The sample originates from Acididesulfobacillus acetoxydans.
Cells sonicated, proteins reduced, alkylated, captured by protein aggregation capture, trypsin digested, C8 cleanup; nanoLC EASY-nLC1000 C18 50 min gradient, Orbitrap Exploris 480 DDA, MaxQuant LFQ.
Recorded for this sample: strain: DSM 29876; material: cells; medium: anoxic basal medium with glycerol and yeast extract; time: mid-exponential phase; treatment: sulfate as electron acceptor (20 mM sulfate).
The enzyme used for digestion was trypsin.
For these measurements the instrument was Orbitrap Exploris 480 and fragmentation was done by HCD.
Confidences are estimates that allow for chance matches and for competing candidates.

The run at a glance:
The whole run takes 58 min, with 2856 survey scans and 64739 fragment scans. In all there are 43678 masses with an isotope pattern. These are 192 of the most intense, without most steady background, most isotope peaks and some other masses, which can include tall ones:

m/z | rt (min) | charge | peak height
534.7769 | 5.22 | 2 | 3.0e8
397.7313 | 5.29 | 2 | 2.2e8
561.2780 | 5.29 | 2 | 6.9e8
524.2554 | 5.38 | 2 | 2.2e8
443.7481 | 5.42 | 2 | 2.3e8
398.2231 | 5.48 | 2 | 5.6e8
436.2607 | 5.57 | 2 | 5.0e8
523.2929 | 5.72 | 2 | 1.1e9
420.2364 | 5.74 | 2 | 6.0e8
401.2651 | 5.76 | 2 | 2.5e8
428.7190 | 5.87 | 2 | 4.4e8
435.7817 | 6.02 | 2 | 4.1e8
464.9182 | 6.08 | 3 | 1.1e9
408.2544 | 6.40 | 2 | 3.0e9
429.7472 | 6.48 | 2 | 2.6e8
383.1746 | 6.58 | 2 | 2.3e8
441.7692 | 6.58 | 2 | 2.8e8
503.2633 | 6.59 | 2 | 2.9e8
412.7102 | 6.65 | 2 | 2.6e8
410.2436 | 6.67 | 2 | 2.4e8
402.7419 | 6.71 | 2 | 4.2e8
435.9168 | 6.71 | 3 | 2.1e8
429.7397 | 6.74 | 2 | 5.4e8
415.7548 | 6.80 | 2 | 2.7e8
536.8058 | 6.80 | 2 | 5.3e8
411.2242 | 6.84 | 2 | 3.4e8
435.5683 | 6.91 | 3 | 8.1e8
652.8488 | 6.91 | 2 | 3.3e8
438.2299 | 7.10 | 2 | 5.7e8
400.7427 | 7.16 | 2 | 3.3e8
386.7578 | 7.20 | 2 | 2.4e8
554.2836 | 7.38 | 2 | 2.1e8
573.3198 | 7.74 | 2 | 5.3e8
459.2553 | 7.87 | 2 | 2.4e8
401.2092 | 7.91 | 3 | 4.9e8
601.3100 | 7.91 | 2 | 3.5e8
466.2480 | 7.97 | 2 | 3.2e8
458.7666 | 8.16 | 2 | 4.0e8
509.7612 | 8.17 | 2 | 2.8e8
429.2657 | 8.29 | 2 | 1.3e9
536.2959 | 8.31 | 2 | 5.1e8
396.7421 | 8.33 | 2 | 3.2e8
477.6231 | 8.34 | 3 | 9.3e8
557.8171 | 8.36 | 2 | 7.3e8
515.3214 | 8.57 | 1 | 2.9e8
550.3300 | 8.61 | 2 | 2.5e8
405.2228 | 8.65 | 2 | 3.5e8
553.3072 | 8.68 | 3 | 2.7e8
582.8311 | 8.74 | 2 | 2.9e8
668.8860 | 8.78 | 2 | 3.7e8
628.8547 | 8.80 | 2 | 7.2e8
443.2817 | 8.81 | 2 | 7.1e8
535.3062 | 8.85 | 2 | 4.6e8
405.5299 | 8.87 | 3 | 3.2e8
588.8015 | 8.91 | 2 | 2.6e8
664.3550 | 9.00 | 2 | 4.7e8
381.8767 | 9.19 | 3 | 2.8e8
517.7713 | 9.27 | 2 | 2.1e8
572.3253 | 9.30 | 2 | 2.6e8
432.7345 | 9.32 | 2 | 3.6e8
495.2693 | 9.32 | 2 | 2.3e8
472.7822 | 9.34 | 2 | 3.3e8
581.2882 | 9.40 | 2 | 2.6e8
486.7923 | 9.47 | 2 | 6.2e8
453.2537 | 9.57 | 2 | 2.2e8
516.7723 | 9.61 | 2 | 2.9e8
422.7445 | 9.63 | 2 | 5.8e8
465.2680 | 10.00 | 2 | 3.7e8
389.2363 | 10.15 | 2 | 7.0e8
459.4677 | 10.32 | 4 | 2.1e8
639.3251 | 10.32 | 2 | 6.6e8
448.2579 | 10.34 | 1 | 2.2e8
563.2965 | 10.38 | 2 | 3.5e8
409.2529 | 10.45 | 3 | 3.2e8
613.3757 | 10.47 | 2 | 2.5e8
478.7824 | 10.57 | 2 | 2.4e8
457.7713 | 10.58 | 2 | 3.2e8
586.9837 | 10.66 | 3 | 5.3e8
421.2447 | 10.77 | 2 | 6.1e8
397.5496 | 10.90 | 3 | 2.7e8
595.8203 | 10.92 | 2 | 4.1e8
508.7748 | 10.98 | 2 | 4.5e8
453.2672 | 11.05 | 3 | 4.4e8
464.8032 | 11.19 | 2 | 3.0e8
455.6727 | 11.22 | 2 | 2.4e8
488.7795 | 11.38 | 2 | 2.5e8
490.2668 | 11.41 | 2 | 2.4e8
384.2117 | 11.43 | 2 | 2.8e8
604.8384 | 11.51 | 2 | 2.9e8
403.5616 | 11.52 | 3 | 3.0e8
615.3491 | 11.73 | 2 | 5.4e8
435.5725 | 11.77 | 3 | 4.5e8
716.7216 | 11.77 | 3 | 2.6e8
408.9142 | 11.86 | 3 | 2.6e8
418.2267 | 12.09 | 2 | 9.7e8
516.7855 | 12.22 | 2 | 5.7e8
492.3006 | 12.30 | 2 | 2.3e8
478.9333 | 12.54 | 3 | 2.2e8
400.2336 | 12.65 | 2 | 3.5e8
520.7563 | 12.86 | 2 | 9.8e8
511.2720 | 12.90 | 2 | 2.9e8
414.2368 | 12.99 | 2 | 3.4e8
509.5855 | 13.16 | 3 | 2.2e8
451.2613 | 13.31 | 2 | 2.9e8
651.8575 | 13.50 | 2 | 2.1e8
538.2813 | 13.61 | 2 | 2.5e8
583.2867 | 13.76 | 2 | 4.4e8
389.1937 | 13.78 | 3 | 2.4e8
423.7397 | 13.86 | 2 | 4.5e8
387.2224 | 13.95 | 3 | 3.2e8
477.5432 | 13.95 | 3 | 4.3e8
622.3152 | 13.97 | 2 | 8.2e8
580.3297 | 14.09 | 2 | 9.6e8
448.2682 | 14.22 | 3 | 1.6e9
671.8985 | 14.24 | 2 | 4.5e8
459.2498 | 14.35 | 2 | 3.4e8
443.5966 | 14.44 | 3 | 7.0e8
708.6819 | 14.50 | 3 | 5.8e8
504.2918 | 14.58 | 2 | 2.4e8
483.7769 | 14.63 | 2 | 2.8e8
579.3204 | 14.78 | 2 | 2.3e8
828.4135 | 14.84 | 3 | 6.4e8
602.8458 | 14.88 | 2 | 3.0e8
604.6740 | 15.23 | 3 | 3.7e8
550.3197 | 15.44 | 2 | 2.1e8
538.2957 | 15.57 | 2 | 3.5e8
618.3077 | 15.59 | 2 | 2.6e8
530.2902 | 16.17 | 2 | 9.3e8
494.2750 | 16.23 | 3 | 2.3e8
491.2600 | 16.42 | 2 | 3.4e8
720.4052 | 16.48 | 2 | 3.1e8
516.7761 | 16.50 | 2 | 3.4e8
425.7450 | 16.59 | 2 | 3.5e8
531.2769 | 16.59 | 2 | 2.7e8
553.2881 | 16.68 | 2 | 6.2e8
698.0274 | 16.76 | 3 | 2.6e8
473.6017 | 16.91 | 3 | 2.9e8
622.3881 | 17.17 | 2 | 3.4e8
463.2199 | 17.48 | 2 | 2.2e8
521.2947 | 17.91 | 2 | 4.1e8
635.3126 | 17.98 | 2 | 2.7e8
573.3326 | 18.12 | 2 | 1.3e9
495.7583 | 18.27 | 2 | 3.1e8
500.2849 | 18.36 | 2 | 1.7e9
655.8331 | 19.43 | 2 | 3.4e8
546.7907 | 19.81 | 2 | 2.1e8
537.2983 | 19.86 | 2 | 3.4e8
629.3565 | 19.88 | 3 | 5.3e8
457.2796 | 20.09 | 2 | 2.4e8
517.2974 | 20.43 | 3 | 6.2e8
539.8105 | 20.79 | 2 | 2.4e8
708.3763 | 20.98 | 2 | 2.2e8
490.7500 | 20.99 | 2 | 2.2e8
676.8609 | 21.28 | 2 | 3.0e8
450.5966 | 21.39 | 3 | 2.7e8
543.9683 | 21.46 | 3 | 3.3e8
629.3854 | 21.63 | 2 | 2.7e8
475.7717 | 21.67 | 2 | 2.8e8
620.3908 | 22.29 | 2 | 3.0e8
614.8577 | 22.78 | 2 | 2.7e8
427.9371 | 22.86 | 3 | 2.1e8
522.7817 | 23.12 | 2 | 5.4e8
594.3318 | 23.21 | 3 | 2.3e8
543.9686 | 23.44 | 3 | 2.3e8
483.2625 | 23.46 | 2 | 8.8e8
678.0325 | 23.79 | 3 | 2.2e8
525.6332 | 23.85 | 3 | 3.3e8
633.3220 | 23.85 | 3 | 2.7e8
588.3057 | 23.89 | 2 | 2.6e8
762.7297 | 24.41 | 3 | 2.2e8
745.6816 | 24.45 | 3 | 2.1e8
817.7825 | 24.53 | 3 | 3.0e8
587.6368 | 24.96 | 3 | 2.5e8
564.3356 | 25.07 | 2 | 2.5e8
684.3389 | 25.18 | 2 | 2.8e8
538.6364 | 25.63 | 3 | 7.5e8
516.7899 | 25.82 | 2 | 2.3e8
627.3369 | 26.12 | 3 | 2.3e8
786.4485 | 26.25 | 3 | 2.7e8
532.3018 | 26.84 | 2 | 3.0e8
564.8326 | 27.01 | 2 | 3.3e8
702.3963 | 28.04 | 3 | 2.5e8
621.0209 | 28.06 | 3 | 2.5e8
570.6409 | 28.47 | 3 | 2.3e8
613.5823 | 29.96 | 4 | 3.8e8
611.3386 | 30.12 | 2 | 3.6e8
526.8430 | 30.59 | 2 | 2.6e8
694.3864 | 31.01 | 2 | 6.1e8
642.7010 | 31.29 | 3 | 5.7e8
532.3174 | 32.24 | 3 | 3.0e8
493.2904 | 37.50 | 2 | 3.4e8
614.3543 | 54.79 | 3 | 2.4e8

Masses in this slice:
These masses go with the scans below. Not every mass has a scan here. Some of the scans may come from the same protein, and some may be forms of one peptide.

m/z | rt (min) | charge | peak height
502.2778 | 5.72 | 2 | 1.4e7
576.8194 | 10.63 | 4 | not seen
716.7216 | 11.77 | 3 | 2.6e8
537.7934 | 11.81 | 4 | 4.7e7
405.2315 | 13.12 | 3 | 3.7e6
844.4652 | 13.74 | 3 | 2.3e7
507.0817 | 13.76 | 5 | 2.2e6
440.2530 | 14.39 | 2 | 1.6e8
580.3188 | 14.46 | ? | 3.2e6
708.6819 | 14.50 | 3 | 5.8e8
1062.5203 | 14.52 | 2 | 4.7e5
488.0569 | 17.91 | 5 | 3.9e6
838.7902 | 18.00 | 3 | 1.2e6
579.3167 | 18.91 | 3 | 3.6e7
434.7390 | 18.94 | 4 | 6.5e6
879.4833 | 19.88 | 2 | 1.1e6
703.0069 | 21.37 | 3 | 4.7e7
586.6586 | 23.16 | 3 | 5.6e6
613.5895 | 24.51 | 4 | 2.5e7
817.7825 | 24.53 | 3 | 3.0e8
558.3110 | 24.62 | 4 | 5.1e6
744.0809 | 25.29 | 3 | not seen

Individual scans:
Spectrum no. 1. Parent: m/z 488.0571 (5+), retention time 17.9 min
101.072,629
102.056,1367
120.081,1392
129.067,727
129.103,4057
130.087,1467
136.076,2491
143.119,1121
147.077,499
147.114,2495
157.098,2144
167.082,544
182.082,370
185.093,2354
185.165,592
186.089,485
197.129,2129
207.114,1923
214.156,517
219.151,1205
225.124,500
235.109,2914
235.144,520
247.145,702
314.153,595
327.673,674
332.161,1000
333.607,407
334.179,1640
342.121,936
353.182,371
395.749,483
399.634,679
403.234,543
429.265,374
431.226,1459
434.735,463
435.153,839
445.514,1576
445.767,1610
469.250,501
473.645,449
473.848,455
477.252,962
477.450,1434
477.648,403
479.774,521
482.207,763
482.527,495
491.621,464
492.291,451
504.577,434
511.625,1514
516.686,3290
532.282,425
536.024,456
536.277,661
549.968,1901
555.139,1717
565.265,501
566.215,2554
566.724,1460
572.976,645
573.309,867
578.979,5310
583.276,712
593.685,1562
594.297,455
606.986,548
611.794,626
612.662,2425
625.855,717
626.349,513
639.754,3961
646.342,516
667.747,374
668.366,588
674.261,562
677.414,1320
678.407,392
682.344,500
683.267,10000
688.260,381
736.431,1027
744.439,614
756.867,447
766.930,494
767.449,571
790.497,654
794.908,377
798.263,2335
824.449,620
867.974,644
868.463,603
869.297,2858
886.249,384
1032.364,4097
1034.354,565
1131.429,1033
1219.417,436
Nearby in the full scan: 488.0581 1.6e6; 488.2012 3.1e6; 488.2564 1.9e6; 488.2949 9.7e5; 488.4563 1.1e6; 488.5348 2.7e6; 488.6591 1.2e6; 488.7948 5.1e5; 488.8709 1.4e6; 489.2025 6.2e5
Assigned peaks:
* 101.072 = a1
* 102.056 = imm E
* 120.081 = imm F
* 129.103 = y1-H2O
* 130.087 = y1-NH3
* 147.114 = y1
* 214.156 = a2
* 225.124 = b2-NH3
* 353.182 = b3-H2O
* 429.265 = y7++
* 511.625 = y12+++
* 549.968 = y13+++
* 578.979 = y14+++
* 583.276 = b5-H2O
* 612.662 = y15+++
* 646.342 = y16+++
* 744.439 = y6
* 766.930 = y12++
* 824.449 = y13++
Suggested sequence: QIEETTSDFDREKLQERLAK, probability 0.90

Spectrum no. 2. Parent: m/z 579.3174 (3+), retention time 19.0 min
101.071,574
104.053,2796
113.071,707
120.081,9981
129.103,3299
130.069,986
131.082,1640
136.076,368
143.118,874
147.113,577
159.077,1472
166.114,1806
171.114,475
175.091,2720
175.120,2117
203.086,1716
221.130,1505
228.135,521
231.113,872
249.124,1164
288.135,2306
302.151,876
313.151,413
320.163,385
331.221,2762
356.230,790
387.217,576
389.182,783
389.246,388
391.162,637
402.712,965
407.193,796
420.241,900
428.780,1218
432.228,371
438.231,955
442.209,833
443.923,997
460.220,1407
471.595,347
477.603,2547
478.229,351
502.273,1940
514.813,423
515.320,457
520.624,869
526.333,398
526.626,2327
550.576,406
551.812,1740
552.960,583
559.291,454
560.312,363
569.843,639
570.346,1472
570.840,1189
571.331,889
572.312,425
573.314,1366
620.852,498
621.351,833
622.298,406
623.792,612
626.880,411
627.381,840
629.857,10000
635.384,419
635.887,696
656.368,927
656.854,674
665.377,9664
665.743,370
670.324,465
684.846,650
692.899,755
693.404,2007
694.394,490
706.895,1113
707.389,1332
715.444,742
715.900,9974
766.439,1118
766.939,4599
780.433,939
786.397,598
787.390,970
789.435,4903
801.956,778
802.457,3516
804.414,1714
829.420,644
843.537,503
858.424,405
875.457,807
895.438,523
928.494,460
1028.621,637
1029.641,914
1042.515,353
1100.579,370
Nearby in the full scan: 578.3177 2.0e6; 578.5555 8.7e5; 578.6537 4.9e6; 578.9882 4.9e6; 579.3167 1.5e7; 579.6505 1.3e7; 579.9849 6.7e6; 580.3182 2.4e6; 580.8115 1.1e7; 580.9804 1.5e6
Assigned peaks:
* 120.081 = imm F
* 131.082 = a2
* 143.118 = internal AV-CO
* 159.077 = b2
* 166.114 = y2++
* 171.114 = internal AV
* 175.120 = y1
* 221.130 = internal TF-CO
* 228.135 = internal AVG
* 231.113 = internal TF-H2O
* 249.124 = internal TF
* 288.135 = b3-H2O
* 302.151 = internal PGF
* 320.163 = internal FTA
* 331.221 = y2
* 356.230 = internal GVKA
* 389.182 = b4-H2O
* 402.712 = y7++
* 407.193 = b4
* 438.231 = y8++
* 460.220 = b5-H2O
* 477.603 = y14+++
* 478.229 = b5
* 502.273 = y9++
* 526.626 = y15+++
* 551.812 = y10++
* 559.291 = b6-H2O
* 560.312 = y16+++
* 573.314 = precursor-H2O+++
* 620.852 = y12-H2O++
* 629.857 = y12++
* 656.368 = y13-H2O++
* 665.377 = y13++
* 706.895 = y14-H2O++
* 707.389 = y14-NH3++
* 715.900 = y14++
* 780.433 = y15-H2O++
* 786.397 = y7-H2O
* 787.390 = y7-NH3
* 789.435 = y15++
* 804.414 = y7
* 858.424 = y8-NH3
* 875.457 = y8
Suggested sequence: GTFTAVGVKAPGFGDRR, probability 0.99

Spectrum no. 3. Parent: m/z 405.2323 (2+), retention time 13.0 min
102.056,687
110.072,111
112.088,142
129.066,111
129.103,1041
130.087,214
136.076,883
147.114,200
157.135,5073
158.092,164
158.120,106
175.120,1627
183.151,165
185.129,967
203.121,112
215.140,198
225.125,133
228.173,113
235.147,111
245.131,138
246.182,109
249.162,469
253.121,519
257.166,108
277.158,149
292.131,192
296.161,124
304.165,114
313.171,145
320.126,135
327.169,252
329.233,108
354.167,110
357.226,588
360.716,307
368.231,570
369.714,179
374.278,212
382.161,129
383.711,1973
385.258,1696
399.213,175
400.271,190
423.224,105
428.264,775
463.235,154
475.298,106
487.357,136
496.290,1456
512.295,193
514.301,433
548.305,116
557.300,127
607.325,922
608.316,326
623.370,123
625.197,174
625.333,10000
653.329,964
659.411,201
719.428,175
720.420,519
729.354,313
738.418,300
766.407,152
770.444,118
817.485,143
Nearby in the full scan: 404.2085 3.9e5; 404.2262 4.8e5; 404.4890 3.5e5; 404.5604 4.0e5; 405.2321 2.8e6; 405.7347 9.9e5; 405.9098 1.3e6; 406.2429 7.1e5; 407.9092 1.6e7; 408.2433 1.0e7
Assigned peaks:
* 102.056 = imm E
* 112.088 = imm R-NH3
* 157.135 = a2
* 158.092 = y1-NH3
* 175.120 = y1
* 185.129 = b2
* 225.125 = internal LE(-18.01)
* 296.161 = b3
* 304.165 = y5-H2O++
* 313.171 = y5++
* 354.167 = internal LE(-18.01)E
* 368.231 = y3-NH3
* 369.714 = y6++
* 385.258 = y3
* 496.290 = y4-H2O
* 514.301 = y4
* 607.325 = y5-H2O
* 625.333 = y5
* 738.418 = y6
Suggested sequence: ALE(-18.01)EPLR, probability 0.85; or ALEE(-18.01)PLR, probability 0.05
The fragments leave the site open.

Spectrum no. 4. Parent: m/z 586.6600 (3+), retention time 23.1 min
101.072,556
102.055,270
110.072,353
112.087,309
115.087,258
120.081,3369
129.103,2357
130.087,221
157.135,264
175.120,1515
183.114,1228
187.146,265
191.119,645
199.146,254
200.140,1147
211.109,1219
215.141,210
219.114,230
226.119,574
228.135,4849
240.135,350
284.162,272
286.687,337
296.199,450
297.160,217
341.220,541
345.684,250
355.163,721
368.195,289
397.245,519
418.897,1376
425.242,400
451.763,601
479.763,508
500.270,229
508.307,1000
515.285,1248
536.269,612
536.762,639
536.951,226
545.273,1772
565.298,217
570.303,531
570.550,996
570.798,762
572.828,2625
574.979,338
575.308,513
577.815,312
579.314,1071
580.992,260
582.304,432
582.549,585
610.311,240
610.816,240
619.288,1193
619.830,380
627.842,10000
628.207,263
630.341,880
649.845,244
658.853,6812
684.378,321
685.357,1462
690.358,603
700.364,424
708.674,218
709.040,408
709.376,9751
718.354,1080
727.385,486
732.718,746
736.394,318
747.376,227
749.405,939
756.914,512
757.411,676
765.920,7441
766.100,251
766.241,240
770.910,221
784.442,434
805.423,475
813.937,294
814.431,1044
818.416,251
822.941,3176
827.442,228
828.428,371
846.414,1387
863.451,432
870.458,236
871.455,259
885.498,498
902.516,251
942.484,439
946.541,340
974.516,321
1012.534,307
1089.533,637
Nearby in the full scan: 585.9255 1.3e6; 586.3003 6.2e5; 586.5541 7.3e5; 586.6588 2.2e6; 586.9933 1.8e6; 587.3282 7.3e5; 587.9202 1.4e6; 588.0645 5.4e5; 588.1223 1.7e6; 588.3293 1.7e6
Assigned peaks:
* 102.055 = imm E
* 112.087 = imm R-NH3
* 175.120 = y1
* 187.146 = internal LT-CO
* 200.140 = a2
* 211.109 = b2-NH3
* 215.141 = internal LT
* 228.135 = b2
* 341.220 = b3
* 425.242 = b4-NH3
* 451.763 = y8++
* 508.307 = y9++
* 572.828 = y10++
* 630.341 = y11++
* 649.845 = y12-H2O++
* 658.853 = y12++
* 709.376 = y13++
* 756.914 = y14-H2O++
* 757.411 = y14-NH3++
* 765.920 = y14++
* 784.442 = y7-NH3
* 813.937 = y15-H2O++
* 814.431 = y15-NH3++
* 822.941 = y15++
* 885.498 = y8-NH3
* 902.516 = y8
Suggested sequence: LNLTGDELTGSNIVRR, probability 0.99

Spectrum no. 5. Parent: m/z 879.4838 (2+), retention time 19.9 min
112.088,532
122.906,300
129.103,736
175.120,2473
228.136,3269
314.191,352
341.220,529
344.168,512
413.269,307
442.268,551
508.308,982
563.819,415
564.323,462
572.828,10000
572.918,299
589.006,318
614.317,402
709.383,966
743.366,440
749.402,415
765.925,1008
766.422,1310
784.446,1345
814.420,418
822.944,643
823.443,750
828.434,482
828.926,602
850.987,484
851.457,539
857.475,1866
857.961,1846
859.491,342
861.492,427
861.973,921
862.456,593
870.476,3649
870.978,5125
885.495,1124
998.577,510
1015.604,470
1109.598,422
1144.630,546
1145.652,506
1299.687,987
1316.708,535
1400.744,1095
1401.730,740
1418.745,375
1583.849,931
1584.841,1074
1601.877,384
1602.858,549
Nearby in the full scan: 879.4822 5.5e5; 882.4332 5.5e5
The same neutral mass as scan 4, at another charge, but 3 min earlier. Shared peaks include that scan's b2, b3, y1, y9++, y10++, y13++, y14++ and y15++.
Assigned peaks:
* 112.088 = imm R-NH3
* 175.120 = y1
* 228.136 = b2
* 314.191 = y2-NH3
* 341.220 = b3
* 413.269 = y3-NH3
* 442.268 = b4
* 508.308 = y9++
* 563.819 = y10-H2O++
* 564.323 = y10-NH3++
* 572.828 = y10++
* 614.317 = b6
* 709.383 = y13++
* 743.366 = b7
* 765.925 = y14++
* 766.422 = y14++ M+1
* 784.446 = y7-NH3
* 814.420 = y15-NH3++
* 822.944 = y15++
* 823.443 = y15++ M+1
* 870.476 = precursor-H2O++
* 870.978 = precursor-NH3++
* 885.495 = y8-NH3
* 998.577 = y9-NH3
* 1015.604 = y9
* 1144.630 = y10
* 1299.687 = y12-NH3
* 1316.708 = y12
* 1400.744 = y13-NH3
* 1583.849 = b15
* 1584.841 = b15 M+1
Suggested sequence: LNLTGDELTGSNIVRR, probability 0.90

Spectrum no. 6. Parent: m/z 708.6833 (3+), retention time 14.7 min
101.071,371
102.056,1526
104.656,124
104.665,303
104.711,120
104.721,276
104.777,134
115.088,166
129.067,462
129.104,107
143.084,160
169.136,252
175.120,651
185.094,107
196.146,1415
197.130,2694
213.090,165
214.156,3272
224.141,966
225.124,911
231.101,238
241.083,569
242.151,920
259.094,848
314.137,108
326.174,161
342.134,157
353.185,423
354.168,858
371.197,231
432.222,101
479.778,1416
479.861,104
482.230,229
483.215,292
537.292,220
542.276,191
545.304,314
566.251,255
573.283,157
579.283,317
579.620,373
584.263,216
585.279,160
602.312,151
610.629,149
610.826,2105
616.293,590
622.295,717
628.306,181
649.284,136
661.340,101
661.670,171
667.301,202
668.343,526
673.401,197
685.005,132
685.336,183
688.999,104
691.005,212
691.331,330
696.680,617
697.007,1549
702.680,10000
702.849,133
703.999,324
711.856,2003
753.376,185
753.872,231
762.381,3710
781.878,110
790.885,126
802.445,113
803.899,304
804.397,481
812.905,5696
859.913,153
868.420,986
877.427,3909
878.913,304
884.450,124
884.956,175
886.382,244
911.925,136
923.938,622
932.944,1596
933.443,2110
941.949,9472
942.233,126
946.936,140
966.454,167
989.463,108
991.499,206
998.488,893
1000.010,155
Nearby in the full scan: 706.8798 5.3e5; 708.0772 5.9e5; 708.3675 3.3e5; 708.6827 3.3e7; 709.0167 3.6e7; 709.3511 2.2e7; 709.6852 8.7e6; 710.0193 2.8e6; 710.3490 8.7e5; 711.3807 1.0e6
Compared with scan 1, this peptide measures about 312.22 Da lighter. Moved by the same mass, divided by the ion's charge: that scan's y6 to 432.222 (y3 here), y12++ to 610.826 (y9++ here), y13++ to 668.343 (y10++ here).
Assigned peaks:
* 101.071 = a1
* 102.056 = imm E
* 175.120 = y1
* 213.090 = internal ET-H2O
* 214.156 = a2
* 224.141 = b2-H2O
* 225.124 = b2-NH3
* 231.101 = internal ET
* 241.083 = internal EE-H2O
* 242.151 = b2
* 259.094 = internal EE
* 353.185 = b3-H2O
* 354.168 = b3-NH3
* 371.197 = b3
* 432.222 = y3
* 479.778 = y7++
* 482.230 = b4-H2O
* 483.215 = b4-NH3
* 537.292 = y8++
* 545.304 = y4
* 584.263 = b5-NH3
* 602.312 = y9-NH3++
* 610.826 = y9++
* 668.343 = y10++
* 673.401 = y5
* 702.680 = precursor-H2O+++
* 702.849 = y11-H2O++
* 711.856 = y11++
* 753.376 = y12-H2O++
* 753.872 = y12-NH3++
* 762.381 = y12++
* 802.445 = y6
* 803.899 = y13-H2O++
* 804.397 = y13-NH3++
* 812.905 = y13++
* 868.420 = y14-H2O++
* 877.427 = y14++
* 886.382 = b8-H2O
* 932.944 = y15-H2O++
* 933.443 = y15-NH3++
* 941.949 = y15++
* 966.454 = b16-H2O++
* 998.488 = y16++
Suggested sequence: QIEETTSDFDREKLQER, probability 0.99

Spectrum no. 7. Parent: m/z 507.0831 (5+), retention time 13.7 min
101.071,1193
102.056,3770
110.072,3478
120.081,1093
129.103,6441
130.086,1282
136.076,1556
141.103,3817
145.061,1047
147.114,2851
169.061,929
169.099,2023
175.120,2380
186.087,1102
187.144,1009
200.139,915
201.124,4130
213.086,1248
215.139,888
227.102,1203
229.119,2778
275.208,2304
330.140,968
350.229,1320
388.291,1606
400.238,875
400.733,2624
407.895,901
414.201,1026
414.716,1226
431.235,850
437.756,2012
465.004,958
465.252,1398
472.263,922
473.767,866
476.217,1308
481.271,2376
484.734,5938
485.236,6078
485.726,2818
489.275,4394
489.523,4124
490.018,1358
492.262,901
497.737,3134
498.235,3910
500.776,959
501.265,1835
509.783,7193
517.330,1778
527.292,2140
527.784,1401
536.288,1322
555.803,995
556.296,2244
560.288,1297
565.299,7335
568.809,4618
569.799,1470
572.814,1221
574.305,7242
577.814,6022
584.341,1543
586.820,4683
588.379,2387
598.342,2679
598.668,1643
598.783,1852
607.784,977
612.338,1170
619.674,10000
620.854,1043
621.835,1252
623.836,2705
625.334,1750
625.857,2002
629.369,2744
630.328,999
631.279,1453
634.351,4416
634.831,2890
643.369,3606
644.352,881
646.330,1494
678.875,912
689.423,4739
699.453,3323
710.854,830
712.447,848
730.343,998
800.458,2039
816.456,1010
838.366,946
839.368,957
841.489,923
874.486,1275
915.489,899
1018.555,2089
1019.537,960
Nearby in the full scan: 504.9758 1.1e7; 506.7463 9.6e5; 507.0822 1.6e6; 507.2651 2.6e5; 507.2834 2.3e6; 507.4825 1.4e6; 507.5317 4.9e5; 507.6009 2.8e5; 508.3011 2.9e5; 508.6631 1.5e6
Assigned peaks:
* 101.071 = a1
* 102.056 = imm E
* 129.103 = y1-H2O
* 130.086 = y1-NH3
* 147.114 = y1
* 200.139 = a2
* 275.208 = y2
* 330.140 = internal GSGQ
* 388.291 = y3
* 400.238 = y7-H2O++
* 400.733 = y7-NH3++
* 437.756 = y8++
* 472.263 = y9-H2O++
* 481.271 = y9++
* 500.776 = y10-H2O++
* 501.265 = y10-NH3++
* 509.783 = y10++
* 517.330 = y4
* 527.292 = b9-H2O++
* 527.784 = b9-NH3++
* 536.288 = b9++
* 565.299 = y11-H2O++
* 574.305 = y11++
* 577.814 = b10-H2O++
* 584.341 = b5
* 586.820 = b10++
* 588.379 = y5
* 623.836 = y12++
* 634.351 = b11-H2O++
* 643.369 = b11++
* 689.423 = y6
* 712.447 = b6
* 800.458 = y7-NH3
* 841.489 = b7
* 874.486 = y8
* 1018.555 = y10
Suggested sequence: QVRVTKEETTIVEGSGQTAEIKK, probability 0.99

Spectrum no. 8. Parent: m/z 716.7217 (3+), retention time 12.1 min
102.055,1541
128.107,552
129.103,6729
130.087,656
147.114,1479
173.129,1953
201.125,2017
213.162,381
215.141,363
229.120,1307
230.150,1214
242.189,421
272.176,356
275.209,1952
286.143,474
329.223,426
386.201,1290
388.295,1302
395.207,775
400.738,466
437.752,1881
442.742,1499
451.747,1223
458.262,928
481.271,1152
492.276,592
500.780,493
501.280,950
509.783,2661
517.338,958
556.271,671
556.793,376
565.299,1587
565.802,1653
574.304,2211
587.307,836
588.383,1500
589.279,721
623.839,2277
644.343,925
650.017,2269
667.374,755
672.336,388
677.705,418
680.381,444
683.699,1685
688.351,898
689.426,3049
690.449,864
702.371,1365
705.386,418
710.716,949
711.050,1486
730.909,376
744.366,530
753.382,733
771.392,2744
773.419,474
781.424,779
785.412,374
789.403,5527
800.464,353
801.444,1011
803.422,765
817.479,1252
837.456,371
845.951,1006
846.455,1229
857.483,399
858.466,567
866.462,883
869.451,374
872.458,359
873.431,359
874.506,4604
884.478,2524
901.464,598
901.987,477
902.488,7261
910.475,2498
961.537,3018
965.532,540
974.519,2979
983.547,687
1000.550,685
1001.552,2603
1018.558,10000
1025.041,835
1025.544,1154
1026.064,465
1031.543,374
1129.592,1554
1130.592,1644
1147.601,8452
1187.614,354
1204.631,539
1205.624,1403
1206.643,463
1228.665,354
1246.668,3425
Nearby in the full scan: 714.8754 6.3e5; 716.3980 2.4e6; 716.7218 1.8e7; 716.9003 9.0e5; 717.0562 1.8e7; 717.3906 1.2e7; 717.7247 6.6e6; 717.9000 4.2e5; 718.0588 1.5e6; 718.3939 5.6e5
Compared with scan 7, the neutral mass is about 383.24 Da lighter. Recurring here: scan 7's y6, y8, y8++, y9++, y10, y10++, y11++ and y12++. Moved by the same mass, divided by the ion's charge: scan 7's b7 to 458.262 (b4 here), b10++ to 395.207 (b7++ here), b11++ to 451.747 (b8++ here).
Assigned peaks:
* 102.055 = imm E
* 129.103 = y1-H2O
* 130.087 = y1-NH3
* 147.114 = y1
* 173.129 = a2
* 201.125 = b2
* 213.162 = internal IV
* 215.141 = internal TI
* 229.120 = internal VE
* 230.150 = internal TK
* 242.189 = internal IK
* 275.209 = y2
* 286.143 = internal VEG
* 329.223 = b3
* 386.201 = b7-H2O++
* 388.295 = y3
* 395.207 = b7++
* 437.752 = y8++
* 442.742 = b8-H2O++
* 451.747 = b8++
* 458.262 = b4
* 481.271 = y9++
* 492.276 = b9-H2O++
* 500.780 = y10-H2O++
* 501.280 = b9++
* 509.783 = y10++
* 517.338 = y4
* 556.793 = b10-H2O++
* 565.299 = y11-H2O++
* 565.802 = b10++
* 574.304 = y11++
* 587.307 = b5
* 623.839 = y12++
* 650.017 = y18+++
* 680.381 = y13++
* 683.699 = y19+++
* 688.351 = b6
* 689.426 = y6
* 710.716 = precursor-H2O+++
* 711.050 = precursor-NH3+++
* 730.909 = y14++
* 771.392 = b7-H2O
* 781.424 = y15++
* 789.403 = b7
* 800.464 = y7-NH3
* 817.479 = y7
* 845.951 = y16++
* 846.455 = y16++ M+1
* 857.483 = y8-NH3
* 874.506 = y8
* 884.478 = b8-H2O
* 901.464 = y17-H2O++
* 902.488 = b8
* 910.475 = y17++
* 961.537 = y9
* 974.519 = y18++
* 983.547 = b9-H2O
* 1000.550 = y10-H2O
* 1001.552 = b9
* 1018.558 = y10
* 1025.041 = y19++
* 1025.544 = y19++ M+1
* 1129.592 = y11-H2O
* 1130.592 = b10
* 1147.601 = y11
* 1187.614 = b11
* 1228.665 = y12-H2O
* 1246.668 = y12
Suggested sequence: VTKEETTIVEGSGQTAEIKK, probability 0.99

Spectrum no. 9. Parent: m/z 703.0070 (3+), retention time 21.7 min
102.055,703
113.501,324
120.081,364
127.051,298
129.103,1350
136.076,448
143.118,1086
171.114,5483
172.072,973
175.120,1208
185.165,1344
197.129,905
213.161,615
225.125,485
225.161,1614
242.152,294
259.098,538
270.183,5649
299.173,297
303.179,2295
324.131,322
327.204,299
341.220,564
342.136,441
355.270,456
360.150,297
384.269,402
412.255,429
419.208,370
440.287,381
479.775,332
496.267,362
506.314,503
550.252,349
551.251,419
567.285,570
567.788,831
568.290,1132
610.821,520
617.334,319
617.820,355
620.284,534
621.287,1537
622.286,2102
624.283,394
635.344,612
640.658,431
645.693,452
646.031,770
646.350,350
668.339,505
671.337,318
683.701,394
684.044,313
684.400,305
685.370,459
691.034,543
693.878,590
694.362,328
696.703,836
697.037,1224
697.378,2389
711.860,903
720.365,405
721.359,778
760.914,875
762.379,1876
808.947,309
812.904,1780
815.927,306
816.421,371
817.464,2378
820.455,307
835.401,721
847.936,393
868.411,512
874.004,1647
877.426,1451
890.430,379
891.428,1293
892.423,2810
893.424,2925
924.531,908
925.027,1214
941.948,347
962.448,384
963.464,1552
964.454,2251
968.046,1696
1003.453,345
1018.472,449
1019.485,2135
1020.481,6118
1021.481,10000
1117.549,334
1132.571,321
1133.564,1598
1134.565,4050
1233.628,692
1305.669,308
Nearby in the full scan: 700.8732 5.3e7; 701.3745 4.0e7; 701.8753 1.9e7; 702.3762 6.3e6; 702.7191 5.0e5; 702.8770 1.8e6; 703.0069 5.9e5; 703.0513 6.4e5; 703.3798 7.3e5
Against scan 6, the neutral mass is about 17.03 Da lighter. Recurring here: that scan's y7++, y9++, y10++, y11++, y12++, y13++, y14++ and y15++. Moved by the same mass: scan 6's b2 to 225.125.
Assigned peaks:
* 102.055 = imm E
* 120.081 = imm F
* 175.120 = y1
* 197.129 = a2
* 225.125 = b2
* 479.775 = y7++
* 610.821 = y9++
* 668.339 = y10++
* 711.860 = y11++
* 762.379 = y12++
* 812.904 = y13++
* 868.411 = y14-H2O++
* 877.426 = y14++
* 893.424 = b15-H2O++
* 941.948 = y15++
Suggested sequence: (-17.03)-QIEETTSDFDREKLQER, probability 0.90

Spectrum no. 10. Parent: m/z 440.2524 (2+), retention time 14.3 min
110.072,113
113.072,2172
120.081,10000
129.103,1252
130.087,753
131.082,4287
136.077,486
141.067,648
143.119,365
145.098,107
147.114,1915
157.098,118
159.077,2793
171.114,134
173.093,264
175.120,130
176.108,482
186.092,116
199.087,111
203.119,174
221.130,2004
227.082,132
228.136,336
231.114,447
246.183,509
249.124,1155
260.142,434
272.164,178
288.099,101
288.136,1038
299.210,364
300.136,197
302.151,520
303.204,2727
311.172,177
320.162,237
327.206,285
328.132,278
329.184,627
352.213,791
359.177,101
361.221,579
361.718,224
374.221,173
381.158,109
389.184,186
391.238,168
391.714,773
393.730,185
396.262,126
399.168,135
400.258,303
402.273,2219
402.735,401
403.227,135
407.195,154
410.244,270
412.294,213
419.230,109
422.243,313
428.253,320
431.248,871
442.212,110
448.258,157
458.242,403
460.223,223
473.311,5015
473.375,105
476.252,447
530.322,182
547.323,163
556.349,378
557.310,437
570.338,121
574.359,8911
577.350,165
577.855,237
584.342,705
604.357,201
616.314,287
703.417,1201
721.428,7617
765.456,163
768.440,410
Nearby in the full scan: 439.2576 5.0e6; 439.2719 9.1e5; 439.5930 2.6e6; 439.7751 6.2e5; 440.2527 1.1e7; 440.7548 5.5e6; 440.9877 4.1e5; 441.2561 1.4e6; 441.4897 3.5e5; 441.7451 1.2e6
Compared with scan 2, this peptide measures about 856.44 Da lighter. Recurring here: scan 2's b2 and b4. Shifted by that mass, divided by the ion's charge: scan 2's y15++ to 361.221 (y7++ here).
Assigned peaks:
* 120.081 = imm F
* 129.103 = y1-H2O
* 130.087 = y1-NH3
* 131.082 = a2
* 141.067 = b2-H2O
* 143.119 = internal AV-CO
* 145.098 = internal TA-CO
* 147.114 = y1
* 157.098 = internal VG
* 159.077 = b2
* 171.114 = internal AV
* 173.093 = internal TA
* 221.130 = internal TF-CO
* 228.136 = internal AVG
* 231.114 = internal TF-H2O
* 246.183 = y2
* 249.124 = internal TF
* 272.164 = internal TAV
* 288.136 = b3-H2O
* 302.151 = internal FTA-H2O
* 303.204 = y3
* 320.162 = internal FTA
* 327.206 = internal AVGV
* 329.184 = internal TAVG
* 352.213 = y7-H2O++
* 361.221 = y7++
* 389.184 = b4-H2O
* 402.273 = y4
* 402.735 = y8-H2O++
* 403.227 = y8-NH3++
* 407.195 = b4
* 419.230 = internal FTAV
* 431.248 = precursor-H2O++
* 460.223 = b5-H2O
* 473.311 = y5
* 556.349 = y6-H2O
* 574.359 = y6
* 616.314 = b7-H2O
* 703.417 = y7-H2O
* 721.428 = y7
Suggested sequence: GTFTAVGVK, probability 0.99

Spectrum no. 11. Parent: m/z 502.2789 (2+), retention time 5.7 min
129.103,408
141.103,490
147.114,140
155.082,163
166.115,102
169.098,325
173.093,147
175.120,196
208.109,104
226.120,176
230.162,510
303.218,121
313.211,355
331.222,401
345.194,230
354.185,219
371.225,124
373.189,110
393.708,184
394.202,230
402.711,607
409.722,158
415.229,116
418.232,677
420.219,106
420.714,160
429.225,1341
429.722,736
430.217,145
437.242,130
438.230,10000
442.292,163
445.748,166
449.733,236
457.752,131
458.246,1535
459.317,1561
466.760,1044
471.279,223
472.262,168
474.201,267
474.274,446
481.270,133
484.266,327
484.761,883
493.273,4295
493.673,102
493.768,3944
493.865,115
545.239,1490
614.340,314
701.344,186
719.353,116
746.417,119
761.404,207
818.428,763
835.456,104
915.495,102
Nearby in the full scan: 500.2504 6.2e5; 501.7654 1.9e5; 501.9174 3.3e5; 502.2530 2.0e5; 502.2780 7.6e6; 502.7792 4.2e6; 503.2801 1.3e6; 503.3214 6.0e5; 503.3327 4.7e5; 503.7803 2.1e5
Assigned peaks:
* 129.103 = y1-H2O
* 141.103 = a2
* 147.114 = y1
* 155.082 = internal PG
* 169.098 = b2
* 208.109 = b3-H2O
* 226.120 = b3
* 303.218 = y2
* 313.211 = internal RR
* 345.194 = a4
* 373.189 = b4
* 409.722 = y7-NH3++
* 418.232 = y7++
* 420.219 = b8-H2O++
* 420.714 = b8-NH3++
* 429.225 = b8++
* 442.292 = y3-NH3
* 457.752 = y8-H2O++
* 458.246 = y8-NH3++
* 459.317 = y3
* 466.760 = y8++
* 474.201 = internal PGFGD
* 493.273 = precursor-H2O++
* 493.768 = precursor-NH3++
* 545.239 = b6
* 614.340 = y5-NH3
* 701.344 = b7
* 761.404 = y6-NH3
* 818.428 = y7-NH3
* 835.456 = y7
Suggested sequence: APGFGDRRK, probability 0.99

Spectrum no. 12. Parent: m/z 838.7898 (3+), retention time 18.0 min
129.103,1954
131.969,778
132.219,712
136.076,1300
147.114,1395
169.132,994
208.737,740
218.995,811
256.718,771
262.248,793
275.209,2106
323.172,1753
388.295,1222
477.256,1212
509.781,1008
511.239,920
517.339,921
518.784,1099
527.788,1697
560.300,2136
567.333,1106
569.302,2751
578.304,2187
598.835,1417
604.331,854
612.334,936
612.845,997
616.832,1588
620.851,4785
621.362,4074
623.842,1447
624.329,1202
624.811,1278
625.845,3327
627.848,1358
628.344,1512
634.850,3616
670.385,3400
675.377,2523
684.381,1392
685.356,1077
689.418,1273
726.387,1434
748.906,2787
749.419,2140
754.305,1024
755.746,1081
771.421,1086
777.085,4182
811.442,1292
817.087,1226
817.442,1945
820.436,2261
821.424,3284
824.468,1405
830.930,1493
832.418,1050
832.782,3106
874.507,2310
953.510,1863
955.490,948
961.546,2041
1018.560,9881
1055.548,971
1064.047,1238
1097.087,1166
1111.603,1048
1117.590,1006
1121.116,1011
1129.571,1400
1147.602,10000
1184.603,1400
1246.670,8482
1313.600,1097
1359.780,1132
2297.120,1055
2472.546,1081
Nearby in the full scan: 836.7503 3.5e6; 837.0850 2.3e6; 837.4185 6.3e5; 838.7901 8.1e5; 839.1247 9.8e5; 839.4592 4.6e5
Relative to scan 7, the neutral mass is about 17.03 Da lighter. Shared peaks include that scan's y2, y3, y4, y6, y8, y10, y10++ and y12++. Moved by the same mass, divided by the ion's charge: scan 7's b7 to 824.468, b10++ to 578.304, b11++ to 634.850.
Assigned peaks:
* 129.103 = y1-H2O
* 147.114 = y1
* 275.209 = y2
* 388.295 = y3
* 477.256 = b8++
* 509.781 = y10++
* 517.339 = y4
* 518.784 = b9-H2O++
* 527.788 = b9++
* 567.333 = b5
* 569.302 = b10-H2O++
* 578.304 = b10++
* 623.842 = y12++
* 625.845 = b11-H2O++
* 634.850 = b11++
* 675.377 = b12-H2O++
* 684.381 = b12++
* 689.418 = y6
* 748.906 = b13++
* 824.468 = b7
* 832.782 = precursor-H2O+++
* 874.507 = y8
* 953.510 = b8
* 955.490 = b18-NH3++
* 961.546 = y9
* 1018.560 = y10
* 1064.047 = b20++
* 1147.602 = y11
* 1246.670 = y12
Suggested sequence: (-17.03)-QVRVTKEETTIVEGSGQTAEIKK, probability 0.99

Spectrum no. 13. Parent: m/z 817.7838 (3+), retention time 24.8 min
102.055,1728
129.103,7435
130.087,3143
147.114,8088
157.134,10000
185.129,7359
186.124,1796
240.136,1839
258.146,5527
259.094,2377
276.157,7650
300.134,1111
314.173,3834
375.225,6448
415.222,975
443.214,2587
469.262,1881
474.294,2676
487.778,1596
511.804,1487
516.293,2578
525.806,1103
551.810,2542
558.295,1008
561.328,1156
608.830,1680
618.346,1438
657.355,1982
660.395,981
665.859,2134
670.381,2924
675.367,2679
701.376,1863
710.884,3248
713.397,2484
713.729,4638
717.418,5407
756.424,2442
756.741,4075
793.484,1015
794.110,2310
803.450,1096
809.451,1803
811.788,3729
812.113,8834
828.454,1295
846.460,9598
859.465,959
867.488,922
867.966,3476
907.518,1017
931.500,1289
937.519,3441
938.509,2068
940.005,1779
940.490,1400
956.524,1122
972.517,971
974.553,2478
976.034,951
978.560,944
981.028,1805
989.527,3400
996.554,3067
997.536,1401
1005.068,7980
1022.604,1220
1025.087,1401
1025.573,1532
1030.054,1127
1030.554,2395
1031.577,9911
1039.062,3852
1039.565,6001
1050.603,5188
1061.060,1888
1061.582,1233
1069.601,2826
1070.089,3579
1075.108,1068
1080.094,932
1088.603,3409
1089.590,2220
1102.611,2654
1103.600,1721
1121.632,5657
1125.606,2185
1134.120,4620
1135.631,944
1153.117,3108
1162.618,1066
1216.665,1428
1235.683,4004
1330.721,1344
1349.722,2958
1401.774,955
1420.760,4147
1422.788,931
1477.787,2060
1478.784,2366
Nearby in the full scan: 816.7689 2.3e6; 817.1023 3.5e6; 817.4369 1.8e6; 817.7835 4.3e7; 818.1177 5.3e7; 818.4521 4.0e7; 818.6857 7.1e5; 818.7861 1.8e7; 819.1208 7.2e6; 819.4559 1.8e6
Assigned peaks:
* 102.055 = imm E
* 129.103 = y1-H2O
* 130.087 = y1-NH3
* 147.114 = y1
* 157.134 = a2
* 185.129 = b2
* 186.124 = internal GK
* 258.146 = y2-H2O
* 259.094 = internal EE
* 276.157 = y2
* 300.134 = internal ANN
* 314.173 = b3
* 375.225 = y3
* 415.222 = y8-NH3++
* 443.214 = b4
* 469.262 = b8++
* 474.294 = y4
* 487.778 = y9++
* 516.293 = y10++
* 525.806 = b9++
* 551.810 = y11++
* 561.328 = b10++
* 608.830 = y12++
* 618.346 = b11++
* 660.395 = y6
* 665.859 = y13++
* 675.367 = b12++
* 701.376 = y14++
* 710.884 = b13++
* 713.397 = y20+++
* 713.729 = y20+++ M+1
* 717.418 = y7
* 794.110 = y22+++
* 803.450 = b15++
* 809.451 = b7
* 811.788 = precursor-H2O+++
* 812.113 = precursor-NH3+++
* 828.454 = y8-H2O
* 846.460 = y8
* 859.465 = b16-NH3++
* 867.966 = b16++
* 937.519 = b8
* 940.005 = b18++
* 956.524 = y18++
* 974.553 = y9
* 981.028 = b19-NH3++
* 989.527 = b19++
* 996.554 = y19-NH3++
* 1005.068 = y19++
* 1022.604 = a9
* 1030.054 = b20-H2O++
* 1030.554 = b20-NH3++
* 1031.577 = y10
* 1039.062 = b20++
* 1039.565 = b20++ M+1
* 1050.603 = b9
* 1061.060 = y20-NH3++
* 1069.601 = y20++
* 1080.094 = b21-NH3++
* 1088.603 = b21++
* 1102.611 = y11
* 1121.632 = b10
* 1125.606 = y21-NH3++
* 1134.120 = y21++
* 1153.117 = b22++
* 1216.665 = y12
* 1235.683 = b11
* 1330.721 = y13
* 1349.722 = b12
* 1420.760 = b13
* 1477.787 = b14
* 1478.784 = b14 M+1
Suggested sequence: ALEEPLRQIANNAGKEGSVVVEK, probability 0.99

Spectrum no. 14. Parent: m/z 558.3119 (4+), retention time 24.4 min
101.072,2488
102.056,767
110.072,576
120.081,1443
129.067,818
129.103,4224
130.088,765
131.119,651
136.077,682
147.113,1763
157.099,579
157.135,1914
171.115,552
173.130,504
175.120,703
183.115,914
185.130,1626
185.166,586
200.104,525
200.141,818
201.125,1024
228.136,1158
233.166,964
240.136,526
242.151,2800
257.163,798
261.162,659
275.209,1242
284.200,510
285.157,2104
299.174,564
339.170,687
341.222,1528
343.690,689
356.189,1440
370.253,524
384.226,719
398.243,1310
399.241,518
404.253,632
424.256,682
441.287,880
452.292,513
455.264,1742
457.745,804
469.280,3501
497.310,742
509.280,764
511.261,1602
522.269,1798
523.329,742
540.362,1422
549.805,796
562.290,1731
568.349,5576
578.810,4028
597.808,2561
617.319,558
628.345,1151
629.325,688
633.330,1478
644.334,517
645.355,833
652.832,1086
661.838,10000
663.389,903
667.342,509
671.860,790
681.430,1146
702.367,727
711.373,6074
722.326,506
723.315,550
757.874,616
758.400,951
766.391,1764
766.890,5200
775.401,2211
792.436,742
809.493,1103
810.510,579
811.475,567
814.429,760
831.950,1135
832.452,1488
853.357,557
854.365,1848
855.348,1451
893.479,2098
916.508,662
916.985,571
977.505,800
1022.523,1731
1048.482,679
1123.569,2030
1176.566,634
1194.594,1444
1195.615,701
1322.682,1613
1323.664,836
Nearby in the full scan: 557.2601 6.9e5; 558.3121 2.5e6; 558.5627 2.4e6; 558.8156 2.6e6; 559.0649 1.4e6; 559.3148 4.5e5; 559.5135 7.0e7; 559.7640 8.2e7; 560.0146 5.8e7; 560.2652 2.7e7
Assigned peaks:
* 101.072 = imm Q
* 102.056 = imm E
* 129.067 = internal AG
* 129.103 = y1-H2O
* 130.088 = y1-NH3
* 147.113 = y1
* 157.099 = internal GV
* 157.135 = a2
* 171.115 = internal VA
* 185.130 = b2
* 200.104 = internal GAA
* 200.141 = internal QV-CO
* 228.136 = internal QV
* 242.151 = b3
* 275.209 = y2
* 284.200 = internal AVI
* 285.157 = internal QVG
* 299.174 = b4
* 341.222 = internal VIQ
* 398.243 = b5
* 404.253 = y3
* 441.287 = a6
* 469.280 = b6
* 562.290 = y9++
* 568.349 = b7
* 597.808 = y10++
* 633.330 = y11++
* 652.832 = y12-H2O++
* 661.838 = y12++
* 663.389 = y5
* 681.430 = b8
* 702.367 = y13-H2O++
* 711.373 = y13++
* 766.391 = y14-H2O++
* 766.890 = y14-NH3++
* 775.401 = y14++
* 792.436 = y6
* 809.493 = b9
* 831.950 = y15++
* 832.452 = y15++ M+1
* 893.479 = y7
* 1022.523 = y8
* 1123.569 = y9
* 1322.682 = y12
Suggested sequence: LAGGVAVIQVGAATETEMKEKK, probability 0.99

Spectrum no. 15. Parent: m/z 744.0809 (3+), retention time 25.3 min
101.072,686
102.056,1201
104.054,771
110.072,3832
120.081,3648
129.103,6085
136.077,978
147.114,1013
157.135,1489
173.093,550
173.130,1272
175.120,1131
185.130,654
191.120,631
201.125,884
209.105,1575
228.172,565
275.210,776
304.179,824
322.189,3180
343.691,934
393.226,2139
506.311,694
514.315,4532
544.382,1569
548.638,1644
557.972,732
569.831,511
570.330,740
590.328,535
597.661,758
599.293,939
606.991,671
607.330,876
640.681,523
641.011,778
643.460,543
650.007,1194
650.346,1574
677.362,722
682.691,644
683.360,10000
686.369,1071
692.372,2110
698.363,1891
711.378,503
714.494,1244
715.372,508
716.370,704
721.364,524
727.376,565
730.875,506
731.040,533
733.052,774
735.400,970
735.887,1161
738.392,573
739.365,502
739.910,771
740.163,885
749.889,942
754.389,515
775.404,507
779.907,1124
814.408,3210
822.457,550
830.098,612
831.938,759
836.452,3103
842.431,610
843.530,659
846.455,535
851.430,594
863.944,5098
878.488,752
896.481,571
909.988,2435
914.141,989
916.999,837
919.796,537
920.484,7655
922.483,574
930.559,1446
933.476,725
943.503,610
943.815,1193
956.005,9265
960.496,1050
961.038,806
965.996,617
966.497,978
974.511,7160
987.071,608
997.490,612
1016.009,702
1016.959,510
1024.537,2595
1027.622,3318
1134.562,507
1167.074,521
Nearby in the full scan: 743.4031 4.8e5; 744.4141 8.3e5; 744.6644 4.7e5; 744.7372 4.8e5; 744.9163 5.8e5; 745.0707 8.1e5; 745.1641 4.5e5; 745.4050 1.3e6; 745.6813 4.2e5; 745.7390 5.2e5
Same neutral mass as scan 14, in a different charge state. Recurring here: scan 14's b2, y1, y2, y13++, y14++ and y15++.
Assigned peaks:
* 101.072 = imm Q
* 102.056 = imm E
* 104.054 = imm M
* 129.103 = y1-H2O
* 147.114 = y1
* 157.135 = a2
* 185.130 = b2
* 275.210 = y2
* 711.378 = y13++
* 775.404 = y14++
* 831.938 = y15++
* 916.999 = y17++
Suggested sequence: LAGGVAVIQVGAATETEMKEKK, probability 0.90

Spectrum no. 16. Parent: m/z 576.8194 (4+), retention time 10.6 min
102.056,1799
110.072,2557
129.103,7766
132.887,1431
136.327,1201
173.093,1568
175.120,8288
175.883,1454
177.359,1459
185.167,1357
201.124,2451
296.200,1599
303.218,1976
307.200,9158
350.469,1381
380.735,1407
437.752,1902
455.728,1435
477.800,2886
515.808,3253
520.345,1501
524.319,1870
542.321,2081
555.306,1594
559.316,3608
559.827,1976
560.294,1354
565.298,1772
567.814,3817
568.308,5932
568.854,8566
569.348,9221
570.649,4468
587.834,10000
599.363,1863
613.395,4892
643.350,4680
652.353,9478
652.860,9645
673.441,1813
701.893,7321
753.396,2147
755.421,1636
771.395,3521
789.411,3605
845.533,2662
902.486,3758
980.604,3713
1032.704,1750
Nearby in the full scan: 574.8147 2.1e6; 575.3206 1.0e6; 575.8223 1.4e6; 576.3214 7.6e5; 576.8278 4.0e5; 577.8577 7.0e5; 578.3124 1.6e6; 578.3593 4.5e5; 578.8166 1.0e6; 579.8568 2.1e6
Compared with scan 8, this peptide measures about 156.11 Da heavier. Shared peaks include that scan's b2, b7 and b8. Moved by the same mass, divided by the ion's charge: that scan's y1 to 303.218 (y2 here), y4 to 673.441 (y5 here), y6 to 845.533 (y7 here), y8++ to 515.808 (y9++ here), y9++ to 559.316 (y10++ here).
Assigned peaks:
* 102.056 = imm E
* 175.120 = y1
* 201.124 = b2
* 303.218 = y2
* 515.808 = y9++
* 559.316 = y10++
* 587.834 = y11++
* 643.350 = y12-H2O++
* 652.353 = y12++
* 652.860 = y12++ M+1
* 673.441 = y5
* 701.893 = y13++
* 771.395 = b7-H2O
* 789.411 = b7
* 845.533 = y7
* 902.486 = b8
Suggested sequence: VTKEETTIVEGSGQTAEIKKR, probability 0.99

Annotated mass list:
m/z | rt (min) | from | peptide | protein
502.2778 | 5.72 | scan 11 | APGFGDRRK | groEL
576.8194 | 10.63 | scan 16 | VTKEETTIVEGSGQTAEIKKR | groEL
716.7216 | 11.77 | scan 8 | VTKEETTIVEGSGQTAEIKK | groEL
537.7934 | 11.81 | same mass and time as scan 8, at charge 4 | VTKEETTIVEGSGQTAEIKK | groEL
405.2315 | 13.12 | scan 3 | ALE(-18.01)EPLR (site uncertain) | groEL
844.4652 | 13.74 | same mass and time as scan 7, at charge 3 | QVRVTKEETTIVEGSGQTAEIKK | groEL
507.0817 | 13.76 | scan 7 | QVRVTKEETTIVEGSGQTAEIKK | groEL
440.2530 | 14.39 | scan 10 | GTFTAVGVK | groEL
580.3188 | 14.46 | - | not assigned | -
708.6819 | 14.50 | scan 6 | QIEETTSDFDREKLQER | groEL
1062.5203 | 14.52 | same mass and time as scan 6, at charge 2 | QIEETTSDFDREKLQER | groEL
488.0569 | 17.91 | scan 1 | QIEETTSDFDREKLQERLAK | groEL
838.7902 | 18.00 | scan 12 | (-17.03)-QVRVTKEETTIVEGSGQTAEIKK | groEL
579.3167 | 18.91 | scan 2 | GTFTAVGVKAPGFGDRR | groEL
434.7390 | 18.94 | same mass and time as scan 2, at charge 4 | GTFTAVGVKAPGFGDRR | groEL
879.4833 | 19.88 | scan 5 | LNLTGDELTGSNIVRR | groEL
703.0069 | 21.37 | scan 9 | (-17.03)-QIEETTSDFDREKLQER | groEL
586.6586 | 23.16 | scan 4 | LNLTGDELTGSNIVRR | groEL
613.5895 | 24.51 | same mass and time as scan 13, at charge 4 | ALEEPLRQIANNAGKEGSVVVEK | groEL
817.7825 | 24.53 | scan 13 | ALEEPLRQIANNAGKEGSVVVEK | groEL
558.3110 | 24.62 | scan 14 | LAGGVAVIQVGAATETEMKEKK | groEL
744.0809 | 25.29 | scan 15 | LAGGVAVIQVGAATETEMKEKK | groEL

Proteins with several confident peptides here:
- Scans 1, 2, 3, 4, 5, 6, 7, 8, 9, 10, 11, 12, 13, 14, 15 and 16: 12 peptides of Chaperonin GroEL (groEL, A0A8S0XW11). These scans cover residues 267-284, 320-343, 350-391 and 427-465 of its 546 residues.